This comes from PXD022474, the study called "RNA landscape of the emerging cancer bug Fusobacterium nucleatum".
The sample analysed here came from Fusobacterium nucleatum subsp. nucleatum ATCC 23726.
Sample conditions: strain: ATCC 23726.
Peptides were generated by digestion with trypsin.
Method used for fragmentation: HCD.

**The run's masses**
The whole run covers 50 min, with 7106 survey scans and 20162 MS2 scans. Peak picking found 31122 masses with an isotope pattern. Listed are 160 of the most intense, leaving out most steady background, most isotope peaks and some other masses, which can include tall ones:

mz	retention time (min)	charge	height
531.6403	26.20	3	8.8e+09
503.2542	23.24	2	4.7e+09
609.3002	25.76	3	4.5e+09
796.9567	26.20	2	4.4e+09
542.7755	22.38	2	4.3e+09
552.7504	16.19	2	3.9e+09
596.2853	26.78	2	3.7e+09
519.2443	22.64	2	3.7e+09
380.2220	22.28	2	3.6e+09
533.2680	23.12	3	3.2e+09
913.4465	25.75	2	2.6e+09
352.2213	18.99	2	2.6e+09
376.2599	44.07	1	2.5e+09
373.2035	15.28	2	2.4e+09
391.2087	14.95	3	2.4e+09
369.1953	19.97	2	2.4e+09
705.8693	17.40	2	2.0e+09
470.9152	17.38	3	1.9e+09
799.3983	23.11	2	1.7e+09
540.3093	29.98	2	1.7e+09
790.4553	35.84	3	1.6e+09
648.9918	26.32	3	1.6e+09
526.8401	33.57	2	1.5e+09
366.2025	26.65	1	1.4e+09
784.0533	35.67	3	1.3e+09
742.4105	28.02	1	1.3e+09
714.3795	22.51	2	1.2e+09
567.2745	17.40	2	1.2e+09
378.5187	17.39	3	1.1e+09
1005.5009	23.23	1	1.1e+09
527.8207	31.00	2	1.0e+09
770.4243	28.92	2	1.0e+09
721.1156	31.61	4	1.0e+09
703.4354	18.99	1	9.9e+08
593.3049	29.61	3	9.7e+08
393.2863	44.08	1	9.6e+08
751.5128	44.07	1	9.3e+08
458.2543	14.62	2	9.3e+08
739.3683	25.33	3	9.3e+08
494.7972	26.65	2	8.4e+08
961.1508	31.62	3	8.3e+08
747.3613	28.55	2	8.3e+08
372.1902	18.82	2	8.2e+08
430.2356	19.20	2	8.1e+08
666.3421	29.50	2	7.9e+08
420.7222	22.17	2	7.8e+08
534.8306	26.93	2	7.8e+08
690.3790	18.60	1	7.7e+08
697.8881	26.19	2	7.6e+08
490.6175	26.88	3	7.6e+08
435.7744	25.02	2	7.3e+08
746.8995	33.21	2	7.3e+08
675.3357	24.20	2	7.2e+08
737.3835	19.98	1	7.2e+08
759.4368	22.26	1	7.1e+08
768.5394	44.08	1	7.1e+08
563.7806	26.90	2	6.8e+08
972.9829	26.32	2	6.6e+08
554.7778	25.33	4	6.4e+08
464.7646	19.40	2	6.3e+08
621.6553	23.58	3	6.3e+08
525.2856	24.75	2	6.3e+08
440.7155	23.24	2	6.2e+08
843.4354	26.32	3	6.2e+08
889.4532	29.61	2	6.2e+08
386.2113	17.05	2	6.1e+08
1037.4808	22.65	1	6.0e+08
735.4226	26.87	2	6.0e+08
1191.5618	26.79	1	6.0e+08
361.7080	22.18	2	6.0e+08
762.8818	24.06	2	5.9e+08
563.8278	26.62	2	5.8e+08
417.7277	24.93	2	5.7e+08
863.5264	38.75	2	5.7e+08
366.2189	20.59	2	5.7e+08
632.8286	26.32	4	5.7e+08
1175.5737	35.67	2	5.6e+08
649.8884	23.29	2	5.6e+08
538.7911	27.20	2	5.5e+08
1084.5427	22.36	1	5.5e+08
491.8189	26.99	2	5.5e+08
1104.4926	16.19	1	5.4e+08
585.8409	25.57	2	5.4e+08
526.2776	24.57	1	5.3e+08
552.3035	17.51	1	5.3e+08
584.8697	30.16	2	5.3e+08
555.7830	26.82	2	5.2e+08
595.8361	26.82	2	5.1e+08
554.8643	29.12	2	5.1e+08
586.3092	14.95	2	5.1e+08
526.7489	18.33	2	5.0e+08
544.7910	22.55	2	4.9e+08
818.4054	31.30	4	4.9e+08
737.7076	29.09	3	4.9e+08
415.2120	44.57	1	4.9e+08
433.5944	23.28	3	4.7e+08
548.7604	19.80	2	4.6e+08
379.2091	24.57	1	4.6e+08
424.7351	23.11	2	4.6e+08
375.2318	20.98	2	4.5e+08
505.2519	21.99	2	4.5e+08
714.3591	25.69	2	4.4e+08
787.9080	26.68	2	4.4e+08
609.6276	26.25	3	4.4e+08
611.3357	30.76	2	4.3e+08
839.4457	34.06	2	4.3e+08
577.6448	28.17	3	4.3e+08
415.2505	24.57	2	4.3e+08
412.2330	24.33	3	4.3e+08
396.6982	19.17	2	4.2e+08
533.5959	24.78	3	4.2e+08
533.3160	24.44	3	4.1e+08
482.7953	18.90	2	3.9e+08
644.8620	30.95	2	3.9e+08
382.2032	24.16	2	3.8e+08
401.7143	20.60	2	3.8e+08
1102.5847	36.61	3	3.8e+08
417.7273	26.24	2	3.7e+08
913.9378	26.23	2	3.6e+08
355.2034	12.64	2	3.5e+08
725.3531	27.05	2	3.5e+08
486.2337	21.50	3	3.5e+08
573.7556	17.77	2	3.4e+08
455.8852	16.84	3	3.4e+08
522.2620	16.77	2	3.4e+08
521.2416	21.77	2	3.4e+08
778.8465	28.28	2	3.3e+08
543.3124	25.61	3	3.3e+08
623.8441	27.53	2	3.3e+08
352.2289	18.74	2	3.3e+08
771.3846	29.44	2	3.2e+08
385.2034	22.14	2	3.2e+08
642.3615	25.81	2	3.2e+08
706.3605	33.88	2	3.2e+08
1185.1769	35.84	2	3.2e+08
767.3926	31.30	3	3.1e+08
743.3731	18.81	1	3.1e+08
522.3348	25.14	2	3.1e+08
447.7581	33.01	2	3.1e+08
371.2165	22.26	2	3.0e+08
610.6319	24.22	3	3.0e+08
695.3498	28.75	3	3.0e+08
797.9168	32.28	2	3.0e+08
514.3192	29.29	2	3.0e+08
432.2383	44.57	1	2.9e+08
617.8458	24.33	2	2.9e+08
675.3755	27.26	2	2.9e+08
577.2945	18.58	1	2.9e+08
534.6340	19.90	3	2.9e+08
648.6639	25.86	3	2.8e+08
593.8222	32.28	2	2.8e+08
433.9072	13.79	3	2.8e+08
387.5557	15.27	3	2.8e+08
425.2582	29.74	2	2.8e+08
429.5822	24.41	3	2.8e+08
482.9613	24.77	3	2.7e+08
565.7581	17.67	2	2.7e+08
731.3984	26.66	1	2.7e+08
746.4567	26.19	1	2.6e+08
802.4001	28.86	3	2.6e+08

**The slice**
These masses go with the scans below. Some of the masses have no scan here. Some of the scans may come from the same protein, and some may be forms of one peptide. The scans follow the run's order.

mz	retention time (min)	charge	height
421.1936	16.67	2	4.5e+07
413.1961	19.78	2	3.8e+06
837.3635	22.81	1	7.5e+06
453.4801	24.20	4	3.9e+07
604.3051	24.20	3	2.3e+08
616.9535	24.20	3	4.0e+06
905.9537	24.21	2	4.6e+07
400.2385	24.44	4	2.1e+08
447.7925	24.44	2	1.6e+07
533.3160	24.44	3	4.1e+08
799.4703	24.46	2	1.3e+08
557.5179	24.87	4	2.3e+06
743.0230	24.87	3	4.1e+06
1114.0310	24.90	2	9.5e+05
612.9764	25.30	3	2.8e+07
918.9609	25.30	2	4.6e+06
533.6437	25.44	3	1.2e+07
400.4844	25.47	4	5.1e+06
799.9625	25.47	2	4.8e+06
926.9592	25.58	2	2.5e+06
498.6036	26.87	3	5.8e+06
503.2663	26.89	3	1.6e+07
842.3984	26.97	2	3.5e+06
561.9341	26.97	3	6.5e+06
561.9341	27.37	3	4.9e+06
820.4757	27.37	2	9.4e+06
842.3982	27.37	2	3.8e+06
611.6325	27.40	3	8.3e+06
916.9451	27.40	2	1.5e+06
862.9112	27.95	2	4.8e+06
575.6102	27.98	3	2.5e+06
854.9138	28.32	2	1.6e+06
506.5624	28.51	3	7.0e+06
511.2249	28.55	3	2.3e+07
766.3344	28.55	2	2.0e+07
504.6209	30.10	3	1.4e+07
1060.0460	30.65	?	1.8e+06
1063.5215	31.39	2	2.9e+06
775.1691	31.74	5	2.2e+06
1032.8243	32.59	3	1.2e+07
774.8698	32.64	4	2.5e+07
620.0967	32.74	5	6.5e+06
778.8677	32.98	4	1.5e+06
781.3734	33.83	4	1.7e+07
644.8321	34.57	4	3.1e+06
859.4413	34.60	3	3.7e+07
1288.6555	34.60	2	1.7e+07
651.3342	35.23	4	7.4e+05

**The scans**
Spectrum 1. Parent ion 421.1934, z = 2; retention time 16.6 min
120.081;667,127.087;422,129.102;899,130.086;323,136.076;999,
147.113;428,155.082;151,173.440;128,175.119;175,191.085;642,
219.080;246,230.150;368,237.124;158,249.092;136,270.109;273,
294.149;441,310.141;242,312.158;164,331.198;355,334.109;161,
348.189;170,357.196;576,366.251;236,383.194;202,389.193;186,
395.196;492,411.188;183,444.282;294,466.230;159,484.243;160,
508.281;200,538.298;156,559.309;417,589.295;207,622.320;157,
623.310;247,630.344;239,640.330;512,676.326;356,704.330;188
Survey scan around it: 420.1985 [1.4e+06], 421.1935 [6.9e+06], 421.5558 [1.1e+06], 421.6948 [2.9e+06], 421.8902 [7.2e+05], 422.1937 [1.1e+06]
Peaks accounted for:
147.113,y1 +K
294.149,y2 +M(ox)
395.196,y3 +T
508.281,y4 +L
623.310,y5 +D
312.158,y5²⁺
219.080,b2 +M(ox)A
334.109,b3 +D
129.102,y1-H2O
130.086,y1-NH3
230.150,y2-CH4SO
331.198,y3-CH4SO
444.282,y4-CH4SO
559.309,y5-CH4SO
630.344,y6-CH4SO
155.082,b2-CH4SO
270.109,b3-CH4SO
383.194,b4-CH4SO
484.243,b5-CH4SO
191.085,a2
389.193,precursor-CH4SO²⁺
Possible peptides:
  M(ox)ADLTM(ox)K [99%]
Protein: Acetyl-CoA C-acetyltransferase (atoB, D5RE94)

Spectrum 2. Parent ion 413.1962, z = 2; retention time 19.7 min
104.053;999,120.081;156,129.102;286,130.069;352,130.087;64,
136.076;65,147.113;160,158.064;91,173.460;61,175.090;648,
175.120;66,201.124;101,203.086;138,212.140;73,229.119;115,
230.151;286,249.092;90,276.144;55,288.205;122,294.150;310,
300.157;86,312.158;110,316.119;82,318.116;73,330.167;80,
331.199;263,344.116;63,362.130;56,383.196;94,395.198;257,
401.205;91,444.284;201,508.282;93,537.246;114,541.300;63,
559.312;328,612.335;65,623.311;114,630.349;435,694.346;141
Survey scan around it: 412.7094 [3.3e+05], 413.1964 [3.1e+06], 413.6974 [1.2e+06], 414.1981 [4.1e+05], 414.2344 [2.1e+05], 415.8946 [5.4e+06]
Relative to scan 1, the neutral mass is about 15.99 Da lighter. Recurring here: that scan's y1, y2, y3, y4, y5 and y5²⁺. Shifted by that mass: scan 1's b2 to 203.086, b3 to 318.116.
Peaks accounted for:
147.113,y1 +K
294.150,y2 +M(ox)
395.198,y3 +T
508.282,y4 +L
623.311,y5 +D
312.158,y5²⁺
694.346,y6 +A
203.086,b2 +MA
318.116,b3 +D
129.102,y1-H2O
130.087,y1-NH3
230.151,y2-CH4SO
331.199,y3-CH4SO
444.284,y4-CH4SO
559.312,y5-CH4SO
630.349,y6-CH4SO
175.090,a2
201.124,internal DL-CO
229.119,internal DL
249.092,internal TM(ox)
300.157,internal ADL
330.167,internal DLT
401.205,internal ADLT
104.053,Imm-M
Possible peptides:
  MADLTM(ox)K [99%]
Protein: Acetyl-CoA C-acetyltransferase (atoB, D5RE94)

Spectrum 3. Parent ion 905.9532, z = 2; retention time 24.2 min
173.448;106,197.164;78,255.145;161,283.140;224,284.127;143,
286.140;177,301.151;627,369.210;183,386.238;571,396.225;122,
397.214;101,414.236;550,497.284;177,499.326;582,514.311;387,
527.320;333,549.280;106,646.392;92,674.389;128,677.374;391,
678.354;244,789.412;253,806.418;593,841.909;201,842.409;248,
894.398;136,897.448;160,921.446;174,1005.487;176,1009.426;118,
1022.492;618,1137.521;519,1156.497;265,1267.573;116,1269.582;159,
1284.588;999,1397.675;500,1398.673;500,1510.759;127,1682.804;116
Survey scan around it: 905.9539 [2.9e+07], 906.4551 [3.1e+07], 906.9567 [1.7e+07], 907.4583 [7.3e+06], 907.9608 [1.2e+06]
Peaks accounted for:
514.311,y4
677.374,y5 +Y
806.418,y6 +E
921.446,y7 +D
1022.492,y8 +T
1137.521,y9 +D
1284.588,y10 +F
1397.675,y11 +I
1510.759,y12 +I
1682.804,y14 +GD
841.909,y14²⁺
301.151,b3 +KGD
414.236,b4 +I
527.320,b5 +I
674.389,b6 +F
789.412,b7 +D
1005.487,b9 +TD
497.284,y4-NH3
1267.573,y10-NH3
283.140,b3-H2O
284.127,b3-NH3
396.225,b4-H2O
386.238,a4
499.326,a5
646.392,a6
897.448,precursor-NH3²⁺
286.140,internal GDI
842.409,y14²⁺ M+1
1398.673,y11 M+1
Possible peptides:
  KGDIIFDTDEYPNRK [99%]
Protein: Acetyl-CoA C-acetyltransferase (atoB, D5RE94)

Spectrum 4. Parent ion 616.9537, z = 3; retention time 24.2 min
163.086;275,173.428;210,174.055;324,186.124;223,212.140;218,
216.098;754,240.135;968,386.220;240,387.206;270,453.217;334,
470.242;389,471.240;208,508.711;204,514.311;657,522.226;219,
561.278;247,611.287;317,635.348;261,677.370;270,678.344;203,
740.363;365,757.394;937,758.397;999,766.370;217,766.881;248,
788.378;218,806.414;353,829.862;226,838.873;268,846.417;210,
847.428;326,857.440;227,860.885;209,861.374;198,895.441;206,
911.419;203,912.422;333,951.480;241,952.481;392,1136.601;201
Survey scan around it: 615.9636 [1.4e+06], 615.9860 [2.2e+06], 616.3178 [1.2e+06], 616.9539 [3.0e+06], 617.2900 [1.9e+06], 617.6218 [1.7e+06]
Peaks accounted for:
514.311,y4
677.370,y5 +Y
806.414,y6 +E
860.885,y14²⁺
186.124,b2 +KG
522.226,b9²⁺
611.287,precursor-NH3³⁺
Possible peptides:
  KGDIIFDTDEYPNRK plus a calcium ion in place of two protons (+37.947 Da), site not determined [40%]
  something else [60%]
Protein: Acetyl-CoA C-acetyltransferase (atoB, D5RE94), if the peptide is right

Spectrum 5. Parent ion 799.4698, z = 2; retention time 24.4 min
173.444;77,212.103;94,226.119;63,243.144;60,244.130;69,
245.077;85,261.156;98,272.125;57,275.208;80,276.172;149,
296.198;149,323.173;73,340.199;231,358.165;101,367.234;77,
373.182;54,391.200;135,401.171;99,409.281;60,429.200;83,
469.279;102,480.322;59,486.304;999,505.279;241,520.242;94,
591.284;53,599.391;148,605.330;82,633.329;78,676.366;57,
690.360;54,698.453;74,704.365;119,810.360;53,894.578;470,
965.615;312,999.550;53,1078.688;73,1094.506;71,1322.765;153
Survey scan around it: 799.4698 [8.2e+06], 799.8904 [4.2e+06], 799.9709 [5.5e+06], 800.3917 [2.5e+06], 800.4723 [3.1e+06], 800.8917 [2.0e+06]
Peaks accounted for:
275.208,y2 +KK
486.304,y4 +PN
599.391,y5 +I
698.453,y6 +V
894.578,y8 +PV
965.615,y9 +A
1078.688,y10 +I
1322.765,y12 +DE
276.172,b2 +FK
391.200,b3 +D
520.242,b4 +E
633.329,b5 +I
704.365,b6 +A
999.550,b9 +PVV
469.279,y4-NH3
373.182,b3-H2O
605.330,a5
676.366,a6
212.103,internal PN
243.144,internal NK
244.130,internal KD
245.077,internal DE
296.198,internal PVV
340.199,internal PNK
367.234,internal APVV
409.281,internal PVVI
429.200,internal DEIA
Possible peptides:
  FKDEIAPVVIPNKK [99%]
Protein: Acetyl-CoA C-acetyltransferase (atoB, D5RE94)

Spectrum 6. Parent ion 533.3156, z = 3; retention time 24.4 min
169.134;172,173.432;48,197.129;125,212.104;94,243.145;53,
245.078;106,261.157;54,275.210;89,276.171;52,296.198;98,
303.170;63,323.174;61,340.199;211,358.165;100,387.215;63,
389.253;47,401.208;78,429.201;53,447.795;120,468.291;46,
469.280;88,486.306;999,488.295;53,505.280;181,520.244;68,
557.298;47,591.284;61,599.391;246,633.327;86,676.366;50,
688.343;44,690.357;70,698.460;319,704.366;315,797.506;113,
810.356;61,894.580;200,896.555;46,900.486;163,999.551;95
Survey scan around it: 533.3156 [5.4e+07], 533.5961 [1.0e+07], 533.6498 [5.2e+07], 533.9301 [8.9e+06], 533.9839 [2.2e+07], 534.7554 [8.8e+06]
The same neutral mass as scan 5, in a different charge state and at about the same time. Shared peaks include that scan's b5, b6, b9, y2, y4, y5, y6 and y8.
Peaks accounted for:
275.210,y2 +KK
389.253,y3 +N
486.306,y4 +P
599.391,y5 +I
698.460,y6 +V
894.580,y8 +PV
447.795,y8²⁺
276.171,b2 +FK
520.244,b4 +DE
633.327,b5 +I
704.366,b6 +A
900.486,b8 +PV
999.551,b9 +V
469.280,y4-NH3
676.366,a6
169.134,internal PV-CO
197.129,internal PV
212.104,internal PN
243.145,internal NK
245.078,internal DE
296.198,internal PVV
340.199,internal PNK
358.165,internal DEI
429.201,internal DEIA
Possible peptides:
  FKDEIAPVVIPNKK [99%]
Protein: Acetyl-CoA C-acetyltransferase (atoB, D5RE94)

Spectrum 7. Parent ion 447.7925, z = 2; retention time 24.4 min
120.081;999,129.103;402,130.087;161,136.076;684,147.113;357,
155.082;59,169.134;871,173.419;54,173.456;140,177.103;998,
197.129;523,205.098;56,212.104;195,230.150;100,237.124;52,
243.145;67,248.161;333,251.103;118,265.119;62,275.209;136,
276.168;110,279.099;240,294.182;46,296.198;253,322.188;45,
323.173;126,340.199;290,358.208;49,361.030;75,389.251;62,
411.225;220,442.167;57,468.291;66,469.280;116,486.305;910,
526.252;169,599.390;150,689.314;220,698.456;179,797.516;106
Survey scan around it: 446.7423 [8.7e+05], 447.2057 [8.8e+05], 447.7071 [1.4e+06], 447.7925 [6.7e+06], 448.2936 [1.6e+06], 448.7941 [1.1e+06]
Relative to scan 6, this peptide measures about 703.35 Da lighter. The two peak together, so the shorter may have broken off the longer in the ion source. The peaks in common include that scan's y2, y3, y4, y5 and y6. Shifted by that mass: scan 6's b8 to 197.129 (b2 here), b9 to 296.198 (b3 here).
Peaks accounted for:
147.113,y1 +K
275.209,y2 +K
389.251,y3 +N
486.305,y4 +P
599.390,y5 +I
698.456,y6 +V
197.129,b2 +PV
296.198,b3 +V
129.103,y1-H2O
130.087,y1-NH3
468.291,y4-H2O
469.280,y4-NH3
169.134,a2
340.199,internal PNK
Possible peptides:
  PVVIPNKK [99%]
Protein: Acetyl-CoA C-acetyltransferase (atoB, D5RE94)

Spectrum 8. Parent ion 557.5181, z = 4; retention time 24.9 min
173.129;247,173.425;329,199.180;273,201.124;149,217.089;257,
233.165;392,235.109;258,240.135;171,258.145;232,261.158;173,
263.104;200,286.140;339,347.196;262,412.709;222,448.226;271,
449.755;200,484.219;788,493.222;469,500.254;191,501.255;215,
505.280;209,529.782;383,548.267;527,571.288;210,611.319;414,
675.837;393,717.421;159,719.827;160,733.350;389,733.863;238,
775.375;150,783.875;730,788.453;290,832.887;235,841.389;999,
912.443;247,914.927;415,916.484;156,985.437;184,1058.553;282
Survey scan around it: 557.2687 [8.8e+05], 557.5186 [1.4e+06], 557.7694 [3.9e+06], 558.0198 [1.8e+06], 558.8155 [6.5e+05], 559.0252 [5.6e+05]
Peaks accounted for:
347.196,y3 +AEK
1058.553,y9
529.782,y9²⁺
611.319,y10²⁺ +Y
675.837,y11²⁺ +E
733.350,y12²⁺ +D
783.875,y13²⁺ +T
841.389,y14²⁺ +D
914.927,y15²⁺ +F
286.140,b3 +GDI
832.887,b14²⁺
775.375,y13-NH3²⁺
258.145,a3
233.165,internal IF-CO
235.109,internal FD-CO
261.158,internal IF
263.104,internal FD
Possible peptides:
  GDIIFDTDEYPNRKTDAEK [99%]
Protein: Acetyl-CoA C-acetyltransferase (atoB, D5RE94)

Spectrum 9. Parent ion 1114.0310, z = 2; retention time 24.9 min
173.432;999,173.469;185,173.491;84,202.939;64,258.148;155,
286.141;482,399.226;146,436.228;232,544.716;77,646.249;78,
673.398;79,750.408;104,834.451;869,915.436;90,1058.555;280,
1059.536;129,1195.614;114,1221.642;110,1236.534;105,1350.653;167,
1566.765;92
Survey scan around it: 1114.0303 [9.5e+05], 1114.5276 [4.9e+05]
Peaks accounted for:
1058.555,y9
1221.642,y10 +Y
1350.653,y11 +E
1566.765,y13 +TD
286.141,b3 +GDI
399.226,b4 +I
258.148,a3
Possible peptides:
  GDIIFDTDEYPNRKTDAEK [90%]
Protein: Acetyl-CoA C-acetyltransferase (atoB, D5RE94)

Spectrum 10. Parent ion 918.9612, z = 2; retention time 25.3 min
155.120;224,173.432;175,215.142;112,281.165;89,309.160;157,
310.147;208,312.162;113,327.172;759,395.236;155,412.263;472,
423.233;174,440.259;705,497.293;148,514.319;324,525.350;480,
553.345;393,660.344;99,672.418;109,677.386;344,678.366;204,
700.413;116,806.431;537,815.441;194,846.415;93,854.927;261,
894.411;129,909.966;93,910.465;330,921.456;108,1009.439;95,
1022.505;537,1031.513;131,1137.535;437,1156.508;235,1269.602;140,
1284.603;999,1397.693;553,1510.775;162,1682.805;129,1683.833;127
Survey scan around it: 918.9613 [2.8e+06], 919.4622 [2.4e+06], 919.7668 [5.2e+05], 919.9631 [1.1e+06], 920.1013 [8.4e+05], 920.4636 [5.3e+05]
Against scan 3, this peptide measures about 26.02 Da heavier. The peaks in common include that scan's y6, y7, y8, y9, y10, y11, y12 and y14. Moved by the same mass: scan 3's b3 to 327.172, b4 to 440.259, b5 to 553.345, b6 to 700.413, b7 to 815.441.
Peaks accounted for:
514.319,y4
677.386,y5 +Y
806.431,y6 +E
921.456,y7 +D
1022.505,y8 +T
1137.535,y9 +D
1284.603,y10 +F
1397.693,y11 +I
1510.775,y12 +I
1682.805,y14 +GD
155.120,b1 +(+26)-K
327.172,b3 +GD
440.259,b4 +I
553.345,b5 +I
700.413,b6 +F
815.441,b7 +D
1031.513,b9 +TD
497.293,y4-NH3
660.344,y5-NH3
309.160,b3-H2O
310.147,b3-NH3
423.233,b4-NH3
412.263,a4
525.350,a5
672.418,a6
909.966,precursor-H2O²⁺
910.465,precursor-NH3²⁺
Possible peptides:
  (+26)-KGDIIFDTDEYPNRK [90%]
Protein: Acetyl-CoA C-acetyltransferase (atoB, D5RE94)

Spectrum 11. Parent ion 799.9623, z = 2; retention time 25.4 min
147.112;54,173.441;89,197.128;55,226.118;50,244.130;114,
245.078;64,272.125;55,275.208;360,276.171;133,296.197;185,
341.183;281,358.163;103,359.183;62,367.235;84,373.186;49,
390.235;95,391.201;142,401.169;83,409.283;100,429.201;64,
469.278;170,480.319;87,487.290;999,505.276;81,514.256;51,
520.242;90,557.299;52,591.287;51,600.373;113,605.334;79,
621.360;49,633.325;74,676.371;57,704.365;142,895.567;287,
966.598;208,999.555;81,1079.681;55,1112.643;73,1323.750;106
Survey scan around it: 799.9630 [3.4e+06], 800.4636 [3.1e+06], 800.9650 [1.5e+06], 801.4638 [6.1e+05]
Relative to scan 5, the neutral mass is about 0.99 Da heavier. Recurring here: that scan's b2, b3, b4, b5, b6, b9 and y2. Shifted by that mass: scan 5's y4 to 487.290, y5 to 600.373, y8 to 895.567, y9 to 966.598, y10 to 1079.681.
Peaks accounted for:
147.112,y1 +K
275.208,y2 +K
390.235,y3 +N(deam)
487.290,y4 +P
600.373,y5 +I
895.567,y8 +PVV
966.598,y9 +A
1079.681,y10 +I
1323.750,y12 +DE
276.171,b2 +FK
391.201,b3 +D
520.242,b4 +E
633.325,b5 +I
704.365,b6 +A
999.555,b9 +PVV
1112.643,b10 +I
469.278,y4-H2O
373.186,b3-H2O
605.334,a5
676.371,a6
197.128,internal PV
244.130,internal KD
245.078,internal DE
296.197,internal PVV
341.183,internal PN(deam)K
358.163,internal DEI
367.235,internal APVV
409.283,internal PVVI
429.201,internal DEIA
621.360,internal PVVIPN(deam)
Possible peptides:
  FKDEIAPVVIPN(deam)KK [98%]
Protein: Acetyl-CoA C-acetyltransferase (atoB, D5RE94)

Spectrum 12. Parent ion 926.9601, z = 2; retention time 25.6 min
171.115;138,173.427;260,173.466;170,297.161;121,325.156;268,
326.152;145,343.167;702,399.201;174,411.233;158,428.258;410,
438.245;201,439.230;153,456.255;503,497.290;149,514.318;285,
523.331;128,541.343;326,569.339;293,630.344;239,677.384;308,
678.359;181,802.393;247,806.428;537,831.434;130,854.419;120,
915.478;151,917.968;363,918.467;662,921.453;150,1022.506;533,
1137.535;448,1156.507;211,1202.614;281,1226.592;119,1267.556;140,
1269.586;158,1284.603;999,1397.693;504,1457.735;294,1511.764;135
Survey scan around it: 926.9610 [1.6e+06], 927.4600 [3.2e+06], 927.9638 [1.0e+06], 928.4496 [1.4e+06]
Relative to scan 3, the neutral mass is about 42.01 Da heavier. The peaks in common include that scan's y4, y5, y6, y7, y8, y9, y10 and y11. Shifted by that mass: scan 3's b3 to 343.167, b4 to 456.255, b5 to 569.339, b7 to 831.434.
Peaks accounted for:
514.318,y4
677.384,y5 +Y
806.428,y6 +E
921.453,y7 +D
1022.506,y8 +T
1137.535,y9 +D
1284.603,y10 +F
1397.693,y11 +I
171.115,b1 +(ac)-K
343.167,b3 +GD
456.255,b4 +I
569.339,b5 +I
831.434,b7 +FD
497.290,y4-NH3
325.156,b3-H2O
438.245,b4-H2O
439.230,b4-NH3
428.258,a4
541.343,a5
917.968,precursor-H2O²⁺
918.467,precursor-H2O²⁺ M+1
Possible peptides:
  (ac)-KGDIIFDTDEYPNRK [90%]
Protein: Acetyl-CoA C-acetyltransferase (atoB, D5RE94)

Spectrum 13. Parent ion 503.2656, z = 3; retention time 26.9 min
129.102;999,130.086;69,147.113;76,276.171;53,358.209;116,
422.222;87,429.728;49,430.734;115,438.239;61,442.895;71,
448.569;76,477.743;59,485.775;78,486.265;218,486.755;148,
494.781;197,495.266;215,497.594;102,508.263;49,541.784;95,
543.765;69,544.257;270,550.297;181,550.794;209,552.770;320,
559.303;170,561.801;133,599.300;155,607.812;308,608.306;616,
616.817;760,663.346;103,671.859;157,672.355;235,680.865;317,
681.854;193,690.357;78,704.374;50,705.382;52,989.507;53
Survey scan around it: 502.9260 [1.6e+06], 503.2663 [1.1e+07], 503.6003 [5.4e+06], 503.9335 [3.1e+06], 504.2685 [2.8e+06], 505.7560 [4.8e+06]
Peaks accounted for: -
Possible peptides: unknown

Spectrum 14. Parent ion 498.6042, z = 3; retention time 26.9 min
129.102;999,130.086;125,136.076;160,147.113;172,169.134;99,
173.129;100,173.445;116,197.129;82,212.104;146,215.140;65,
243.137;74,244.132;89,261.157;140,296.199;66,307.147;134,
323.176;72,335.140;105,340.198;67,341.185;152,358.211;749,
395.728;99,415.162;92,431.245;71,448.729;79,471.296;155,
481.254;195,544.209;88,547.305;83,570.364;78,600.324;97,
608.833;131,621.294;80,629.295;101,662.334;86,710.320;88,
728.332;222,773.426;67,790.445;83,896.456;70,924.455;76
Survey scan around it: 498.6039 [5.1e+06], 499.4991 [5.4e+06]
Peaks accounted for:
147.113,y1 +K
261.157,y2 +N
358.211,y3 +P
471.296,y4 +I
570.364,y5 +V
415.162,b3 +FKD(al)
544.209,b4 +E
728.332,b6 +IA
924.455,b8 +PV
129.102,y1-H2O
130.086,y1-NH3
244.132,y2-NH3
340.198,y3-H2O
341.185,y3-NH3
710.320,b6-H2O
896.456,a8
296.199,internal PVV
Possible peptides:
  FKDEIAPVVIPNK with an aluminium ion in place of three protons (+23.958 Da); the site is not settled [90%]
Protein: Acetyl-CoA C-acetyltransferase (atoB, D5RE94)

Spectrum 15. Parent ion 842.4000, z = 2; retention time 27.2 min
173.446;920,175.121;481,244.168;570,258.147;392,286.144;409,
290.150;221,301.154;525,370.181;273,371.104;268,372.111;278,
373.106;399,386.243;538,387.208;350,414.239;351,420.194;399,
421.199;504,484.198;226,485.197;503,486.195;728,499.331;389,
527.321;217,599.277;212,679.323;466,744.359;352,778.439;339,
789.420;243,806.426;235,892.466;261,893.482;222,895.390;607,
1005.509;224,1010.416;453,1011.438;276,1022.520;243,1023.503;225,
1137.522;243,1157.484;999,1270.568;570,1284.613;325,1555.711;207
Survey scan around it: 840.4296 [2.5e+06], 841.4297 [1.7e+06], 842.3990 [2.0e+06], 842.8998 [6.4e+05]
Relative to scan 3, the neutral mass is about 127.11 Da lighter. Recurring here: scan 3's b3, b4, b5, b7 and b9. Moved by the same mass: that scan's y4 to 387.208 (y3 here), y8 to 895.390 (y7 here), y9 to 1010.416 (y8 here), y10 to 1157.484 (y9 here), y11 to 1270.568 (y10 here).
Peaks accounted for:
175.121,y1 +R
290.150,y2 +N(deam)
387.208,y3 +P
895.390,y7
1010.416,y8 +D
1157.484,y9 +F
1270.568,y10 +I
1555.711,y13 +GDI
301.154,b3 +KGD
414.239,b4 +I
527.321,b5 +I
789.420,b7 +FD
1005.509,b9 +TD
370.181,y3-NH3
386.243,a4
499.331,a5
286.144,internal GDI
Possible peptides:
  KGDIIFDTDEYPN(deam)R [98%]
Protein: Acetyl-CoA C-acetyltransferase (atoB, D5RE94)

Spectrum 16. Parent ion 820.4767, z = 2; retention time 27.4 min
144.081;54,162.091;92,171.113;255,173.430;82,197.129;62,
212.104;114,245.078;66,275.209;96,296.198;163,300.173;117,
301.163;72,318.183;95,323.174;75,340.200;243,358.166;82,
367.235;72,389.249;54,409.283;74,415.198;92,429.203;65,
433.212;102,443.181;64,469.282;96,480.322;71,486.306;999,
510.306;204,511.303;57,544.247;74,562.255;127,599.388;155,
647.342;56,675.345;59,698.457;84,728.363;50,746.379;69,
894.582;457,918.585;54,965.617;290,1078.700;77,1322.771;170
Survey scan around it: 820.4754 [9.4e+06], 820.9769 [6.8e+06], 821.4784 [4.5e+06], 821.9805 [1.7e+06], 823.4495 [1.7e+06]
Compared with scan 5, this peptide measures about 42.01 Da heavier. Recurring here: scan 5's y2, y4, y5, y6, y8, y9, y10 and y12. Moved by the same mass: scan 5's b2 to 318.183, b3 to 433.212, b4 to 562.255, b5 to 675.345, b6 to 746.379.
Peaks accounted for:
275.209,y2 +KK
389.249,y3 +N
486.306,y4 +P
599.388,y5 +I
698.457,y6 +V
894.582,y8 +PV
965.617,y9 +A
1078.700,y10 +I
1322.771,y12 +DE
318.183,b2 +(ac)-FK
433.212,b3 +D
562.255,b4 +E
675.345,b5 +I
746.379,b6 +A
469.282,y4-NH3
300.173,b2-H2O
415.198,b3-H2O
544.247,b4-H2O
728.363,b6-H2O
162.091,a1
647.342,a5
197.129,internal PV
212.104,internal PN
245.078,internal DE
296.198,internal PVV
340.200,internal PNK
367.235,internal APVV
409.283,internal PVVI
429.203,internal DEIA
Possible peptides:
  (ac)-FKDEIAPVVIPNKK [80%]
  FK(ac)DEIAPVVIPNKK [5%]
  something else [15%]
The site of the modification is ambiguous.
Protein: Acetyl-CoA C-acetyltransferase (atoB, D5RE94)

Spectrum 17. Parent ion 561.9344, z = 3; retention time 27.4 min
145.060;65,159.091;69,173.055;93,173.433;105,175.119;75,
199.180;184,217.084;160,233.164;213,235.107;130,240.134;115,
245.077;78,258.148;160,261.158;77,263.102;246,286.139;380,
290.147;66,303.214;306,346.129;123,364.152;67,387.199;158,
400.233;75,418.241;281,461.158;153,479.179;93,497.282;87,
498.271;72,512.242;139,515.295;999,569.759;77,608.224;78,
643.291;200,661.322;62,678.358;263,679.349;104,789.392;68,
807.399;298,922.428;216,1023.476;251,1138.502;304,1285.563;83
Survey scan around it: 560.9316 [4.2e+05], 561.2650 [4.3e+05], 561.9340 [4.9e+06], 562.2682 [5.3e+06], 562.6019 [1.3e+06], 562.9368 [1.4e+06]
Relative to scan 8, this peptide measures about 543.26 Da lighter. Recurring here: scan 8's b3. Shifted by that mass, divided by the ion's charge: scan 8's y9 to 515.295 (y4 here), y9²⁺ to 258.148 (y4²⁺ here), y13²⁺ to 512.242 (y8²⁺ here), y14²⁺ to 569.759 (y9²⁺ here), y15²⁺ to 643.291 (y10²⁺ here).
Peaks accounted for:
303.214,y2 +RK
418.241,y3 +N(deam)
515.295,y4 +P
258.148,y4²⁺
678.358,y5 +Y
807.399,y6 +E
922.428,y7 +D
1023.476,y8 +T
512.242,y8²⁺
1138.502,y9 +D
569.759,y9²⁺
1285.563,y10 +F
643.291,y10²⁺
173.055,b2 +GD
286.139,b3 +I
661.322,b6 +IFD
400.233,y3-H2O
497.282,y4-H2O
498.271,y4-NH3
789.392,y6-H2O
145.060,a2
217.084,internal DT
233.164,internal IF-CO
235.107,internal FD-CO
245.077,internal DE
261.158,internal IF
263.102,internal FD
364.152,internal FDT
479.179,internal FDTD
Possible peptides:
  GDIIFDTDEYPN(deam)RK [98%]
Protein: Acetyl-CoA C-acetyltransferase (atoB, D5RE94)

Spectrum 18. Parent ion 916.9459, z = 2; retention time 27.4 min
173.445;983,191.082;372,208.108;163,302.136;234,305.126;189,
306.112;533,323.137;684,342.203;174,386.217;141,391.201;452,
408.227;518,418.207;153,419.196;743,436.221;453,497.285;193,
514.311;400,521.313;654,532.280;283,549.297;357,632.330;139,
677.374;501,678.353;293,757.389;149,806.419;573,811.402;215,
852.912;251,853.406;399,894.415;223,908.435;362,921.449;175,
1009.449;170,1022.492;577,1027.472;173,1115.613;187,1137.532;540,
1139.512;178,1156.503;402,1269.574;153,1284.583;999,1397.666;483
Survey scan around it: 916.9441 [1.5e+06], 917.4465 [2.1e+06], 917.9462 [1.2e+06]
Against scan 3, this peptide measures about 21.99 Da heavier. Recurring here: that scan's y4, y5, y6, y7, y8, y9, y10 and y11. Shifted by that mass: that scan's b3 to 323.137, b4 to 436.221, b5 to 549.297, b7 to 811.402, b9 to 1027.472.
Peaks accounted for:
514.311,y4
677.374,y5 +Y
806.419,y6 +E
921.449,y7 +D
1022.492,y8 +T
1137.532,y9 +D
1284.583,y10 +F
1397.666,y11 +I
852.912,y14²⁺ +GD(na)I
323.137,b3 +KGD(na)
436.221,b4 +I
549.297,b5 +I
811.402,b7 +FD
1027.472,b9 +TD
1156.503,b10 +E
497.285,y4-NH3
305.126,b3-H2O
306.112,b3-NH3
418.207,b4-H2O
419.196,b4-NH3
532.280,b5-NH3
678.353,b6-H2O
894.415,b8-H2O
1009.449,b9-H2O
908.435,precursor-NH3²⁺
853.406,y14²⁺ M+1
Possible peptides:
  KGDIIFDTDEYPNRK and a sodium ion in place of a proton (+21.982 Da), position not fixed by the fragments [90%]
Protein: Acetyl-CoA C-acetyltransferase (atoB, D5RE94)

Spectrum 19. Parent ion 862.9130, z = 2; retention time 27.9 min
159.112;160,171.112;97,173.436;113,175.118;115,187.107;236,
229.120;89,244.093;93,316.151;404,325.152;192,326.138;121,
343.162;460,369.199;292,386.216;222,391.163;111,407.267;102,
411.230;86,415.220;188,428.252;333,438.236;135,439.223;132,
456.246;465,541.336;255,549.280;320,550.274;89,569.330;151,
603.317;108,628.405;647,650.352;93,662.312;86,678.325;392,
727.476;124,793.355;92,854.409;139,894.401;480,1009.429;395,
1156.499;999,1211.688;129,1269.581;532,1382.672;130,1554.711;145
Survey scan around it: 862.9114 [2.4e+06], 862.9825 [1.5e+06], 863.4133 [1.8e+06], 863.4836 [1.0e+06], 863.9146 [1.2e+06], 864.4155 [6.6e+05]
Against scan 12, this peptide measures about 128.09 Da lighter. Shared peaks include scan 12's b1, b3, b4 and b5. Moved by the same mass: scan 12's y4 to 386.216 (y3 here), y5 to 549.280 (y4 here), y6 to 678.325 (y5 here), y7 to 793.355 (y6 here), y8 to 894.401 (y7 here).
Peaks accounted for:
175.118,y1 +R
386.216,y3 +PN
549.280,y4 +Y
678.325,y5 +E
793.355,y6 +D
894.401,y7 +T
1009.429,y8 +D
1156.499,y9 +F
1269.581,y10 +I
1382.672,y11 +I
1554.711,y13 +GD
171.112,b1 +(ac)-K
343.162,b3 +GD
456.246,b4 +I
569.330,b5 +I
325.152,b3-H2O
326.138,b3-NH3
438.236,b4-H2O
439.223,b4-NH3
428.252,a4
541.336,a5
854.409,precursor-NH3²⁺
229.120,internal DI
Possible peptides:
  (ac)-KGDIIFDTDEYPNR [90%]
Protein: Acetyl-CoA C-acetyltransferase (atoB, D5RE94)

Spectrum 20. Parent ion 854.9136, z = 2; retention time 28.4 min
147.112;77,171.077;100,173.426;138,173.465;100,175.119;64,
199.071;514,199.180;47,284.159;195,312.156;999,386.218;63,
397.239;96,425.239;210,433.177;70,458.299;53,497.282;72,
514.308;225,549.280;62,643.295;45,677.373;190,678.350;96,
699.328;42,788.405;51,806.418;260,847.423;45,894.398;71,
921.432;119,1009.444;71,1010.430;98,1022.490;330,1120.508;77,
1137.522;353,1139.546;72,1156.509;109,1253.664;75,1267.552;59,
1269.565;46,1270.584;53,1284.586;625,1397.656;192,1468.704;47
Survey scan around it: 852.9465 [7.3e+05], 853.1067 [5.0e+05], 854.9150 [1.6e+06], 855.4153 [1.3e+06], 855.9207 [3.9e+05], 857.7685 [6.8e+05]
Compared with scan 10, this peptide measures about 128.10 Da lighter. The peaks in common include scan 10's y4, y5, y6, y8, y9 and y10. Shifted by that mass: that scan's b3 to 199.071 (b2 here), b4 to 312.156 (b3 here), b5 to 425.239 (b4 here).
Peaks accounted for:
147.112,y1 +K
514.308,y4 +PNR
677.373,y5 +Y
806.418,y6 +E
921.432,y7 +D
1022.490,y8 +T
1137.522,y9 +D
1284.586,y10 +F
1397.656,y11 +I
699.328,y11²⁺
199.071,b2 +(+26)-GD
312.156,b3 +I
425.239,b4 +I
497.282,y4-NH3
788.405,y6-H2O
1120.508,y9-NH3
1267.552,y10-NH3
171.077,a2
284.159,a3
Possible peptides:
  (+26)-GDIIFDTDEYPNRK [90%]
Protein: Acetyl-CoA C-acetyltransferase (atoB, D5RE94)

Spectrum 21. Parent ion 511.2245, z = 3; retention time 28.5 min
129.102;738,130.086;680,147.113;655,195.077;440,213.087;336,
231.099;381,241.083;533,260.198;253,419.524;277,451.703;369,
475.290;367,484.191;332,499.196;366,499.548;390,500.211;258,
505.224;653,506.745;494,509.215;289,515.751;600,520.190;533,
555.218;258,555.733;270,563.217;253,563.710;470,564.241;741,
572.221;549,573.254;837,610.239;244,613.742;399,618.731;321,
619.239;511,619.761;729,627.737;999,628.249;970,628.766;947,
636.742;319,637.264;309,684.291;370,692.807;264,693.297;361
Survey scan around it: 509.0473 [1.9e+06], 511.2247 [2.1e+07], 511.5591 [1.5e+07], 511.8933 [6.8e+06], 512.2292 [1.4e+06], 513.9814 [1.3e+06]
Peaks accounted for:
147.113,y1 +K
260.198,y2 +L
475.290,y4 +SQ
628.249,y5 +D(ca)
515.751,y9²⁺
573.254,y10²⁺ +D
129.102,y1-H2O
130.086,y1-NH3
506.745,y9-H2O²⁺
628.766,y11-NH3²⁺
692.807,y12-H2O²⁺
693.297,y12-NH3²⁺
241.083,b2-H2O
231.099,a2
505.224,precursor-H2O³⁺
Possible peptides:
  EEQDAFALDSQLK plus a calcium ion in place of two protons (+37.947 Da), site not determined [90%]
Protein: Acetyl-CoA C-acetyltransferase (atoB, D5RE94)

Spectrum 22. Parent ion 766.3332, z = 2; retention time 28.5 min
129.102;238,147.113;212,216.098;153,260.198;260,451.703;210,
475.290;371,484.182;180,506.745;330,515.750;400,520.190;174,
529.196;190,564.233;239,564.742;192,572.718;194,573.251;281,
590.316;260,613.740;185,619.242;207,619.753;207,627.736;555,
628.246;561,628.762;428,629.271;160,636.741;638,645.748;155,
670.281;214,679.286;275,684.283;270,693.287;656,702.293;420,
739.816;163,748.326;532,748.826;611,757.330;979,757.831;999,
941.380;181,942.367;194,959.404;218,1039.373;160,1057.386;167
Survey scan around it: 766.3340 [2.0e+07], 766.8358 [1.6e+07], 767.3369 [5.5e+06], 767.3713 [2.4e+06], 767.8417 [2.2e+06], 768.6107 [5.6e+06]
Peaks accounted for:
147.113,y1 +K
260.198,y2 +L
475.290,y4 +SQ
590.316,y5 +D
573.251,y10²⁺
942.367,b8
1057.386,b9 +D
129.102,y1-H2O
564.742,y10-NH3²⁺
693.287,y12-NH3²⁺
1039.373,b9-H2O
757.330,precursor-H2O²⁺
757.831,precursor-NH3²⁺
Possible peptides:
  EEQDAFALDSQLK + a calcium ion in place of two protons (+37.947 Da) (site open) [25%]
  something else [75%]
Protein: Acetyl-CoA C-acetyltransferase (atoB, D5RE94), if the peptide is right

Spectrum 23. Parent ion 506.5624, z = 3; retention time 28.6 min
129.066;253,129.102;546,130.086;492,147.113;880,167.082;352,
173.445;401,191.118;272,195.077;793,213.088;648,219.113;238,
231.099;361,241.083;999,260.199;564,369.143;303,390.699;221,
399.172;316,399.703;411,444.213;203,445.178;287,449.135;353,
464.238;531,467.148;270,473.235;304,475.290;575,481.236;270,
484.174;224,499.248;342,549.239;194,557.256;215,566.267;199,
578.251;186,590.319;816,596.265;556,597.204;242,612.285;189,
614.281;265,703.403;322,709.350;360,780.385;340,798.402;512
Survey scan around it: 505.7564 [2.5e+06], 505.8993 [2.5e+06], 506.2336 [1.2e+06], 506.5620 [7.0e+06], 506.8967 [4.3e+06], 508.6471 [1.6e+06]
Compared with scan 21, this peptide measures about 13.99 Da lighter. Shared peaks include that scan's y1, y2 and y4. Shifted by that mass, divided by the ion's charge: scan 21's y10²⁺ to 566.267.
Peaks accounted for:
147.113,y1 +K
260.199,y2 +L
475.290,y4 +SQ
614.281,y5 +D(al)
798.402,y7 +AL
399.703,y7²⁺
473.235,y8²⁺ +F
566.267,y10²⁺ +DA
129.102,y1-H2O
130.086,y1-NH3
596.265,y5-H2O
709.350,y6-H2O
780.385,y7-H2O
390.699,y7-H2O²⁺
464.238,y8-H2O²⁺
557.256,y10-H2O²⁺
241.083,b2-H2O
369.143,b3-H2O
484.174,b4-H2O
231.099,a2
191.118,internal AF-CO
219.113,internal AF
Possible peptides:
  EEQDAFALDSQLK + an aluminium ion in place of three protons (+23.958 Da) (site open) [90%]
Protein: Acetyl-CoA C-acetyltransferase (atoB, D5RE94)

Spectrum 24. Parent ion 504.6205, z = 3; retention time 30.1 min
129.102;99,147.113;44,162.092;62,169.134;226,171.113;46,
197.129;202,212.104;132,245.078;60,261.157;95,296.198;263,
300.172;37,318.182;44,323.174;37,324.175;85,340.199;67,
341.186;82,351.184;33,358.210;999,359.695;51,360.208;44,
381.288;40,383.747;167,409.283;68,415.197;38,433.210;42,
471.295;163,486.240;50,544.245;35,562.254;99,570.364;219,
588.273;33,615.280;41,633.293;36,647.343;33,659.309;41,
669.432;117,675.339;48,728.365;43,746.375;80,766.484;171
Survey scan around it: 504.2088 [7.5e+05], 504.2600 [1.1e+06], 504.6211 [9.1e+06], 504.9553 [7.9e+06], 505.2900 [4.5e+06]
Relative to scan 14, this peptide measures about 18.05 Da heavier. Shared peaks include that scan's y1, y2, y3, y4 and y5. Shifted by that mass: that scan's b3 to 433.210, b4 to 562.254, b6 to 746.375.
Peaks accounted for:
147.113,y1 +K
261.157,y2 +N
358.210,y3 +P
471.295,y4 +I
570.364,y5 +V
669.432,y6 +V
766.484,y7 +P
383.747,y7²⁺
318.182,b2 +(ac)-FK
433.210,b3 +D
562.254,b4 +E
675.339,b5 +I
746.375,b6 +A
129.102,y1-H2O
340.199,y3-H2O
341.186,y3-NH3
300.172,b2-H2O
415.197,b3-H2O
544.245,b4-H2O
728.365,b6-H2O
162.092,a1
647.343,a5
169.134,internal PV-CO
197.129,internal PV
212.104,internal PN
245.078,internal DE
296.198,internal PVV
409.283,internal PVVI
Possible peptides:
  (ac)-FKDEIAPVVIPNK [80%]
  something else [20%]
Protein: Acetyl-CoA C-acetyltransferase (atoB, D5RE94), if the peptide is right

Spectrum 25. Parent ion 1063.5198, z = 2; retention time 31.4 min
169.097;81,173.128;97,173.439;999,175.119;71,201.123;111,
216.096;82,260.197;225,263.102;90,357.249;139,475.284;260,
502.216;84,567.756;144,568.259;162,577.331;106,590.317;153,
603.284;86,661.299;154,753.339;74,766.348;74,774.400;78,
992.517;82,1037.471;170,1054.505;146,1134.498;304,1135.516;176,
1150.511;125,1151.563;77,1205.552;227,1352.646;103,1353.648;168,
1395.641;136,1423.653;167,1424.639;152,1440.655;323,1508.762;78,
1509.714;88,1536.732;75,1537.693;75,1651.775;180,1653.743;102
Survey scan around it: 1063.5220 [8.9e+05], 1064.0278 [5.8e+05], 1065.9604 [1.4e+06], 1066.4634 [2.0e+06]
Peaks accounted for:
260.197,y2 +LK
475.284,y4 +SQ
590.317,y5 +D
263.102,b2 +(ac)-YG
1134.498,b9
567.756,b9²⁺
1205.552,b10 +A
603.284,b10²⁺
1423.653,b12 +FA
1536.732,b13 +L
1651.775,b14 +D
1054.505,precursor-H2O²⁺
568.259,b9²⁺ M+1
Possible peptides:
  (ac)-YGITREEQDAFALDSQLK [35%]
  something else [65%]
Protein: Acetyl-CoA C-acetyltransferase (atoB, D5RE94), if the peptide is right

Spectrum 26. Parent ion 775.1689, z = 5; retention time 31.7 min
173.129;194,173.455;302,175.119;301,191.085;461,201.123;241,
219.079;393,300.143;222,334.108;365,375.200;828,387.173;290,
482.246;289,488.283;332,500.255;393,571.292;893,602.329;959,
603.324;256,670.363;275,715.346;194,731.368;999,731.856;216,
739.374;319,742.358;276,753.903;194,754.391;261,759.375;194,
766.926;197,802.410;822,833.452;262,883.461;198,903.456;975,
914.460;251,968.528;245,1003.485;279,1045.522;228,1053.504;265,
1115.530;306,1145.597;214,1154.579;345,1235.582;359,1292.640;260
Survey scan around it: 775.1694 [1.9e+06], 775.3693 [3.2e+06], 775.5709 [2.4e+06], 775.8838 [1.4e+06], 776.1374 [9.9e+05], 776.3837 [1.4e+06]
Peaks accounted for:
175.119,y1 +R
375.200,y3 +AE
488.283,y4 +I
602.329,y5 +N
731.368,y6 +E
802.410,y7 +A
903.456,y8 +T
219.079,b2 +M(ox)A
334.108,b3 +D
500.255,y9-NH3²⁺
191.085,a2
Possible peptides:
  M(ox)ADLTMKDHMILDALTDAYHN(deam)IHMGITAENIAER [85%]
  something else [15%]
Protein: Acetyl-CoA C-acetyltransferase (atoB, D5RE94)

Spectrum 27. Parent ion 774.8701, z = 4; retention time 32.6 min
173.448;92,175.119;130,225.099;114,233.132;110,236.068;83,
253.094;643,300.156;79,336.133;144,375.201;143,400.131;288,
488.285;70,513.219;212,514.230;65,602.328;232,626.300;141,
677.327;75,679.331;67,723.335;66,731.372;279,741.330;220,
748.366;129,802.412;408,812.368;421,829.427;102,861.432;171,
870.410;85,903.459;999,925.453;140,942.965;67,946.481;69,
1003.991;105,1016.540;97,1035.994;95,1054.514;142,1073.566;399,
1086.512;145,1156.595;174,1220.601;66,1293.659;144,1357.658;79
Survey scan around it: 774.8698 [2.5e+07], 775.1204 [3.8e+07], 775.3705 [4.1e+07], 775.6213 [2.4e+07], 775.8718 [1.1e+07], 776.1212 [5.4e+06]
Relative to scan 26, this peptide measures about 775.36 Da lighter. Shared peaks include scan 26's y1, y3, y4, y5, y6, y7 and y8.
Peaks accounted for:
175.119,y1 +R
375.201,y3 +AE
488.285,y4 +I
602.328,y5 +N
731.372,y6 +E
802.412,y7 +A
903.459,y8 +T
1016.540,y9 +I
1073.566,y10 +G
1220.601,y11 +M(ox)
1357.658,y12 +H
679.331,y12²⁺
861.432,y15²⁺ +HNI
942.965,y16²⁺ +Y
1035.994,y18²⁺ +DA
1086.512,y19²⁺ +T
253.094,b2 +DH
400.131,b3 +M(ox)
513.219,b4 +I
626.300,b5 +L
741.330,b6 +D
812.368,b7 +A
925.453,b8 +L
870.410,b15²⁺
1156.595,y11-CH4SO
1293.659,y12-CH4SO
829.427,y15-CH4SO²⁺
1003.991,y18-CH4SO²⁺
1054.514,y19-CH4SO²⁺
336.133,b3-CH4SO
677.327,b6-CH4SO
748.366,b7-CH4SO
225.099,a2
300.156,internal LDA
Possible peptides:
  DHM(ox)ILDALTDAYHNIHM(ox)GITAENIAER [99%]
Protein: Acetyl-CoA C-acetyltransferase (atoB, D5RE94)

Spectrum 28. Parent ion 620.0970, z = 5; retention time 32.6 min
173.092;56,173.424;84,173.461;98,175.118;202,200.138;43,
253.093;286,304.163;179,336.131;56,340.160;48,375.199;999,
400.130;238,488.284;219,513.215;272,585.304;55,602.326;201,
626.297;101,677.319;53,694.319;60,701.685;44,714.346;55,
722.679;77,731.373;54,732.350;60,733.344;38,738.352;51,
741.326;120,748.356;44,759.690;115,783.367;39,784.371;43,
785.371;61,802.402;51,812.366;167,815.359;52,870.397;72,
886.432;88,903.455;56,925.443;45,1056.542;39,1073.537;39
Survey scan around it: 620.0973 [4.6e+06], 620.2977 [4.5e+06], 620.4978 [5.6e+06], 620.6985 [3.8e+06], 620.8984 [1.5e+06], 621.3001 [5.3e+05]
Same neutral mass as scan 27, at another charge and at about the same time. Recurring here: that scan's b15²⁺, y1, y3, y4, y5, y6, y7 and y8.
Peaks accounted for:
175.118,y1 +R
304.163,y2 +E
375.199,y3 +A
488.284,y4 +I
602.326,y5 +N
731.373,y6 +E
802.402,y7 +A
903.455,y8 +T
253.093,b2 +DH
400.130,b3 +M(ox)
513.215,b4 +I
626.297,b5 +L
741.326,b6 +D
812.366,b7 +A
925.443,b8 +L
870.397,b15²⁺
694.319,b18³⁺ +HM(ox)G
585.304,y5-NH3
714.346,y6-NH3
785.371,y7-NH3
886.432,y8-NH3
1056.542,y10-NH3
784.371,y14-NH3²⁺
336.131,b3-CH4SO
173.092,internal TA
Possible peptides:
  DHM(ox)ILDALTDAYHNIHM(ox)GITAENIAER [99%]
Protein: Acetyl-CoA C-acetyltransferase (atoB, D5RE94)

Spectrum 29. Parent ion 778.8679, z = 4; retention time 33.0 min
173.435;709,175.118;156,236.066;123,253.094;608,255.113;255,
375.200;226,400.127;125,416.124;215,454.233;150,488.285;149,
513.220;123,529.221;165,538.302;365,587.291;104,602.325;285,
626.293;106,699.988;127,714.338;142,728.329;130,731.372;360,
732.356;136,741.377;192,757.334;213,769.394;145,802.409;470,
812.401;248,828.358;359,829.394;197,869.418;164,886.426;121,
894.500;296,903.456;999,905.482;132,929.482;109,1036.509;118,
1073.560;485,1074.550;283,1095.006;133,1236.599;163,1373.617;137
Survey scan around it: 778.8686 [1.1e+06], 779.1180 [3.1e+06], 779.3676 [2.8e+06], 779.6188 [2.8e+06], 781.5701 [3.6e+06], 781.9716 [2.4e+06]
Compared with scan 27, the neutral mass is about 15.99 Da heavier. Recurring here: that scan's y1, y3, y4, y5, y6, y7, y8 and y10. Shifted by that mass, divided by the ion's charge: that scan's y11 to 1236.599, y15²⁺ to 869.418.
Peaks accounted for:
175.118,y1 +R
375.200,y3 +AE
488.285,y4 +I
602.325,y5 +N
731.372,y6 +E
802.409,y7 +A
903.456,y8 +T
1073.560,y10 +GI
1236.599,y11 +M(diox)
869.418,y15²⁺
253.094,b2 +DH
400.127,b3 +M(ox)
513.220,b4 +I
626.293,b5 +L
714.338,y6-NH3
886.426,y8-NH3
Possible peptides:
  DHM(ox)ILDALTDAYHNIHM(diox)GITAENIAER [85%]
  something else [15%]
Protein: Acetyl-CoA C-acetyltransferase (atoB, D5RE94)

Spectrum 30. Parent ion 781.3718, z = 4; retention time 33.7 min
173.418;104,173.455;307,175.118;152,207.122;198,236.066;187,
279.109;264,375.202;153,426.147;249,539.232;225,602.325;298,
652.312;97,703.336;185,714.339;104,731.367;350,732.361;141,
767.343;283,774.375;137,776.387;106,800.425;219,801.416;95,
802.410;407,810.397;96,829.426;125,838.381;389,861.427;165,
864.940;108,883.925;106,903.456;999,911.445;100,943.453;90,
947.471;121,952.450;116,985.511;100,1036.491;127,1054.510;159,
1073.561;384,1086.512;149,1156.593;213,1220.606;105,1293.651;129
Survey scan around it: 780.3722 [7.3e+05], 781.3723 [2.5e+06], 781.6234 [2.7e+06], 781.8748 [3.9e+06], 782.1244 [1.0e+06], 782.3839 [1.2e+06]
Compared with scan 27, this peptide measures about 26.01 Da heavier. Shared peaks include scan 27's y5, y6, y7, y8, y10, y11, y15²⁺ and y19²⁺. Shifted by that mass: that scan's b3 to 426.147, b4 to 539.232, b5 to 652.312, b6 to 767.343, b7 to 838.381.
Peaks accounted for:
175.118,y1 +R
375.202,y3 +AE
602.325,y5 +NI
731.367,y6 +E
802.410,y7 +A
903.456,y8 +T
1073.561,y10 +GI
1220.606,y11 +M(ox)
861.427,y15²⁺
1086.512,y19²⁺
943.453,y25³⁺
426.147,b3 +(ac)-DHM
539.232,b4 +I
652.312,b5 +L
767.343,b6 +D
838.381,b7 +A
774.375,b20³⁺
714.339,y6-NH3
829.426,y15-CH4SO²⁺
1054.510,y19-CH4SO²⁺
Possible peptides:
  (ac)-DHMILDALTDAYHNIHM(ox)GITAENIAER [85%]
  something else [15%]
Protein: Acetyl-CoA C-acetyltransferase (atoB, D5RE94)

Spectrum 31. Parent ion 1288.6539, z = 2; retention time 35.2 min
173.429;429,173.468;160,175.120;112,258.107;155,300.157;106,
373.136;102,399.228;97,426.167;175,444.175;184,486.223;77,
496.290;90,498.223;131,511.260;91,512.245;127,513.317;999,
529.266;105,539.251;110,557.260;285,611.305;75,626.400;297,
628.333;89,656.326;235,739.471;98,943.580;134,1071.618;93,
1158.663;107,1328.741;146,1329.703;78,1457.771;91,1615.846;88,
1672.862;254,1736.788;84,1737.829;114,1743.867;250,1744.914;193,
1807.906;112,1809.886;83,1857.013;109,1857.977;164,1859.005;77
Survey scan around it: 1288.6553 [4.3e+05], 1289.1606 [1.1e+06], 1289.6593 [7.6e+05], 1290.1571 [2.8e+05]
Peaks accounted for:
175.120,y1 +R
513.317,y5
626.400,y6 +L
943.580,y9 +GFI
1071.618,y11 +GA
1158.663,y12 +S
1807.906,y19
258.107,b3 +AGE
444.175,b5 +AD
557.260,b6 +L
656.326,b7 +V
496.290,y5-NH3
1328.741,y14-CH4SO
1457.771,y15-CH4SO
1615.846,y17-CH4SO
1672.862,y18-CH4SO
426.167,b5-H2O
539.251,b6-H2O
529.266,a6
628.333,a7
300.157,internal ADL
373.136,internal GEAD
399.228,internal ADLV
Possible peptides:
  AGEADLVIAGGTESM(ox)SGAGFILPGAIR [90%]
Protein: Acetyl-CoA C-acetyltransferase (atoB, D5RE94)

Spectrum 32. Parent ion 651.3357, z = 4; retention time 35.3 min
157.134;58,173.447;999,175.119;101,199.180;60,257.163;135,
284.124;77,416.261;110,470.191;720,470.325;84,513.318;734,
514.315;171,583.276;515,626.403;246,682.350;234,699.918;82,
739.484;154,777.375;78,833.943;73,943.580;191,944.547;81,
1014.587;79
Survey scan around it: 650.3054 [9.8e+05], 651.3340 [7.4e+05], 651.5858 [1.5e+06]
Peaks accounted for:
175.119,y1 +R
416.261,y4 +GAI
513.318,y5 +P
257.163,y5²⁺
626.403,y6 +L
739.484,y7 +I
943.580,y9 +GF
284.124,b3 +(+26)-AGE
470.191,b5 +AD
583.276,b6 +L
682.350,b7 +V
Possible peptides:
  (+26)-AGEADLVIAGGTESM(ox)SGAGFILPGAIR [40%]
  something else [60%]
Protein: Acetyl-CoA C-acetyltransferase (atoB, D5RE94), if the peptide is right

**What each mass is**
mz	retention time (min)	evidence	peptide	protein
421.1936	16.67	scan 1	M(ox)ADLTM(ox)K	atoB
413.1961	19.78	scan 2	MADLTM(ox)K	atoB
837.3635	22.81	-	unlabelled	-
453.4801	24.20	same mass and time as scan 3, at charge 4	KGDIIFDTDEYPNRK	atoB
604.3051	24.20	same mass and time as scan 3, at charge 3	KGDIIFDTDEYPNRK	atoB
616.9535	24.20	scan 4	KGDIIFDTDEYPNRK + a calcium ion in place of two protons (+37.947 Da) (site open) (only a guess)	atoB, if the peptide is right
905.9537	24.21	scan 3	KGDIIFDTDEYPNRK	atoB
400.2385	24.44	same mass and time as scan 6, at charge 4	FKDEIAPVVIPNKK	atoB
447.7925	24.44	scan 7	PVVIPNKK	atoB
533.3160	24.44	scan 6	FKDEIAPVVIPNKK	atoB
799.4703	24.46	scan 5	FKDEIAPVVIPNKK	atoB
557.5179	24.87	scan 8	GDIIFDTDEYPNRKTDAEK	atoB
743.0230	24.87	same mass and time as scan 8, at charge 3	GDIIFDTDEYPNRKTDAEK	atoB
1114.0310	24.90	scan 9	GDIIFDTDEYPNRKTDAEK	atoB
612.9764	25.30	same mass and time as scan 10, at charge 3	(+26)-KGDIIFDTDEYPNRK	atoB
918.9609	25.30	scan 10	(+26)-KGDIIFDTDEYPNRK	atoB
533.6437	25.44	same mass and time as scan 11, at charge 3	FKDEIAPVVIPN(deam)KK	atoB
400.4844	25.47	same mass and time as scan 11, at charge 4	FKDEIAPVVIPN(deam)KK	atoB
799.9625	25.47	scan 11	FKDEIAPVVIPN(deam)KK	atoB
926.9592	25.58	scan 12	(ac)-KGDIIFDTDEYPNRK	atoB
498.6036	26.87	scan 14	FKDEIAPVVIPNK plus an aluminium ion in place of three protons (+23.958 Da), site not determined	atoB
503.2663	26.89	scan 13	unlabelled	-
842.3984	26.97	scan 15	KGDIIFDTDEYPN(deam)R	atoB
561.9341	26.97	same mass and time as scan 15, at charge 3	KGDIIFDTDEYPN(deam)R	atoB
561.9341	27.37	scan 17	GDIIFDTDEYPN(deam)RK	atoB
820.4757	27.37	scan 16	(ac)-FKDEIAPVVIPNKK (site uncertain)	atoB
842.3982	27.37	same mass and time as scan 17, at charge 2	GDIIFDTDEYPN(deam)RK	atoB
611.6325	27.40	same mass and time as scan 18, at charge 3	KGDIIFDTDEYPNRK plus a sodium ion in place of a proton (+21.982 Da), site not determined	atoB
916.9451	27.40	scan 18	KGDIIFDTDEYPNRK with a sodium ion in place of a proton (+21.982 Da) (unlocalised)	atoB
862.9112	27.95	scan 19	(ac)-KGDIIFDTDEYPNR	atoB
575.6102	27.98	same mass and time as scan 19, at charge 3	(ac)-KGDIIFDTDEYPNR	atoB
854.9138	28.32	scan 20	(+26)-GDIIFDTDEYPNRK	atoB
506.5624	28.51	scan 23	EEQDAFALDSQLK, carrying an aluminium ion in place of three protons (+23.958 Da) at an undetermined site	atoB
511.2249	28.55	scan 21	EEQDAFALDSQLK + a calcium ion in place of two protons (+37.947 Da) (site open)	atoB
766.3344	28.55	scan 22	EEQDAFALDSQLK + a calcium ion in place of two protons (+37.947 Da) (site open) (only a guess)	atoB, if the peptide is right
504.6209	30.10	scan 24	(ac)-FKDEIAPVVIPNK (uncertain)	atoB, if the peptide is right
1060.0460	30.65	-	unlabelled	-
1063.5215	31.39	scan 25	(ac)-YGITREEQDAFALDSQLK (only a guess)	atoB, if the peptide is right
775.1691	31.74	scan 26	M(ox)ADLTMKDHMILDALTDAYHN(deam)IHMGITAENIAER	atoB
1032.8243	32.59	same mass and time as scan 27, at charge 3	DHM(ox)ILDALTDAYHNIHM(ox)GITAENIAER	atoB
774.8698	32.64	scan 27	DHM(ox)ILDALTDAYHNIHM(ox)GITAENIAER	atoB
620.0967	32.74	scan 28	DHM(ox)ILDALTDAYHNIHM(ox)GITAENIAER	atoB
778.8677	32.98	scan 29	DHM(ox)ILDALTDAYHNIHM(diox)GITAENIAER	atoB
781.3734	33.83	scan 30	(ac)-DHMILDALTDAYHNIHM(ox)GITAENIAER	atoB
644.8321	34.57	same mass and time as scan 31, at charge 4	AGEADLVIAGGTESM(ox)SGAGFILPGAIR	atoB
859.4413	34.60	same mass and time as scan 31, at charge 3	AGEADLVIAGGTESM(ox)SGAGFILPGAIR	atoB
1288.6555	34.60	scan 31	AGEADLVIAGGTESM(ox)SGAGFILPGAIR	atoB
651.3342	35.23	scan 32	(+26)-AGEADLVIAGGTESM(ox)SGAGFILPGAIR (only a guess)	atoB, if the peptide is right

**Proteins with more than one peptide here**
- Scans 1, 2, 3, 5, 6, 7, 8, 9, 10, 11, 12, 14, 15, 16, 17, 18, 19, 20, 21, 23, 26, 27, 28, 29, 30 and 31: 12 peptides of Acetyl-CoA C-acetyltransferase (atoB, D5RE94). These scans cover residues 104-130, 135-168, 174-186 and 196-228 of its 402 residues. Scans 4, 22, 24, 25 and 32 may belong here too.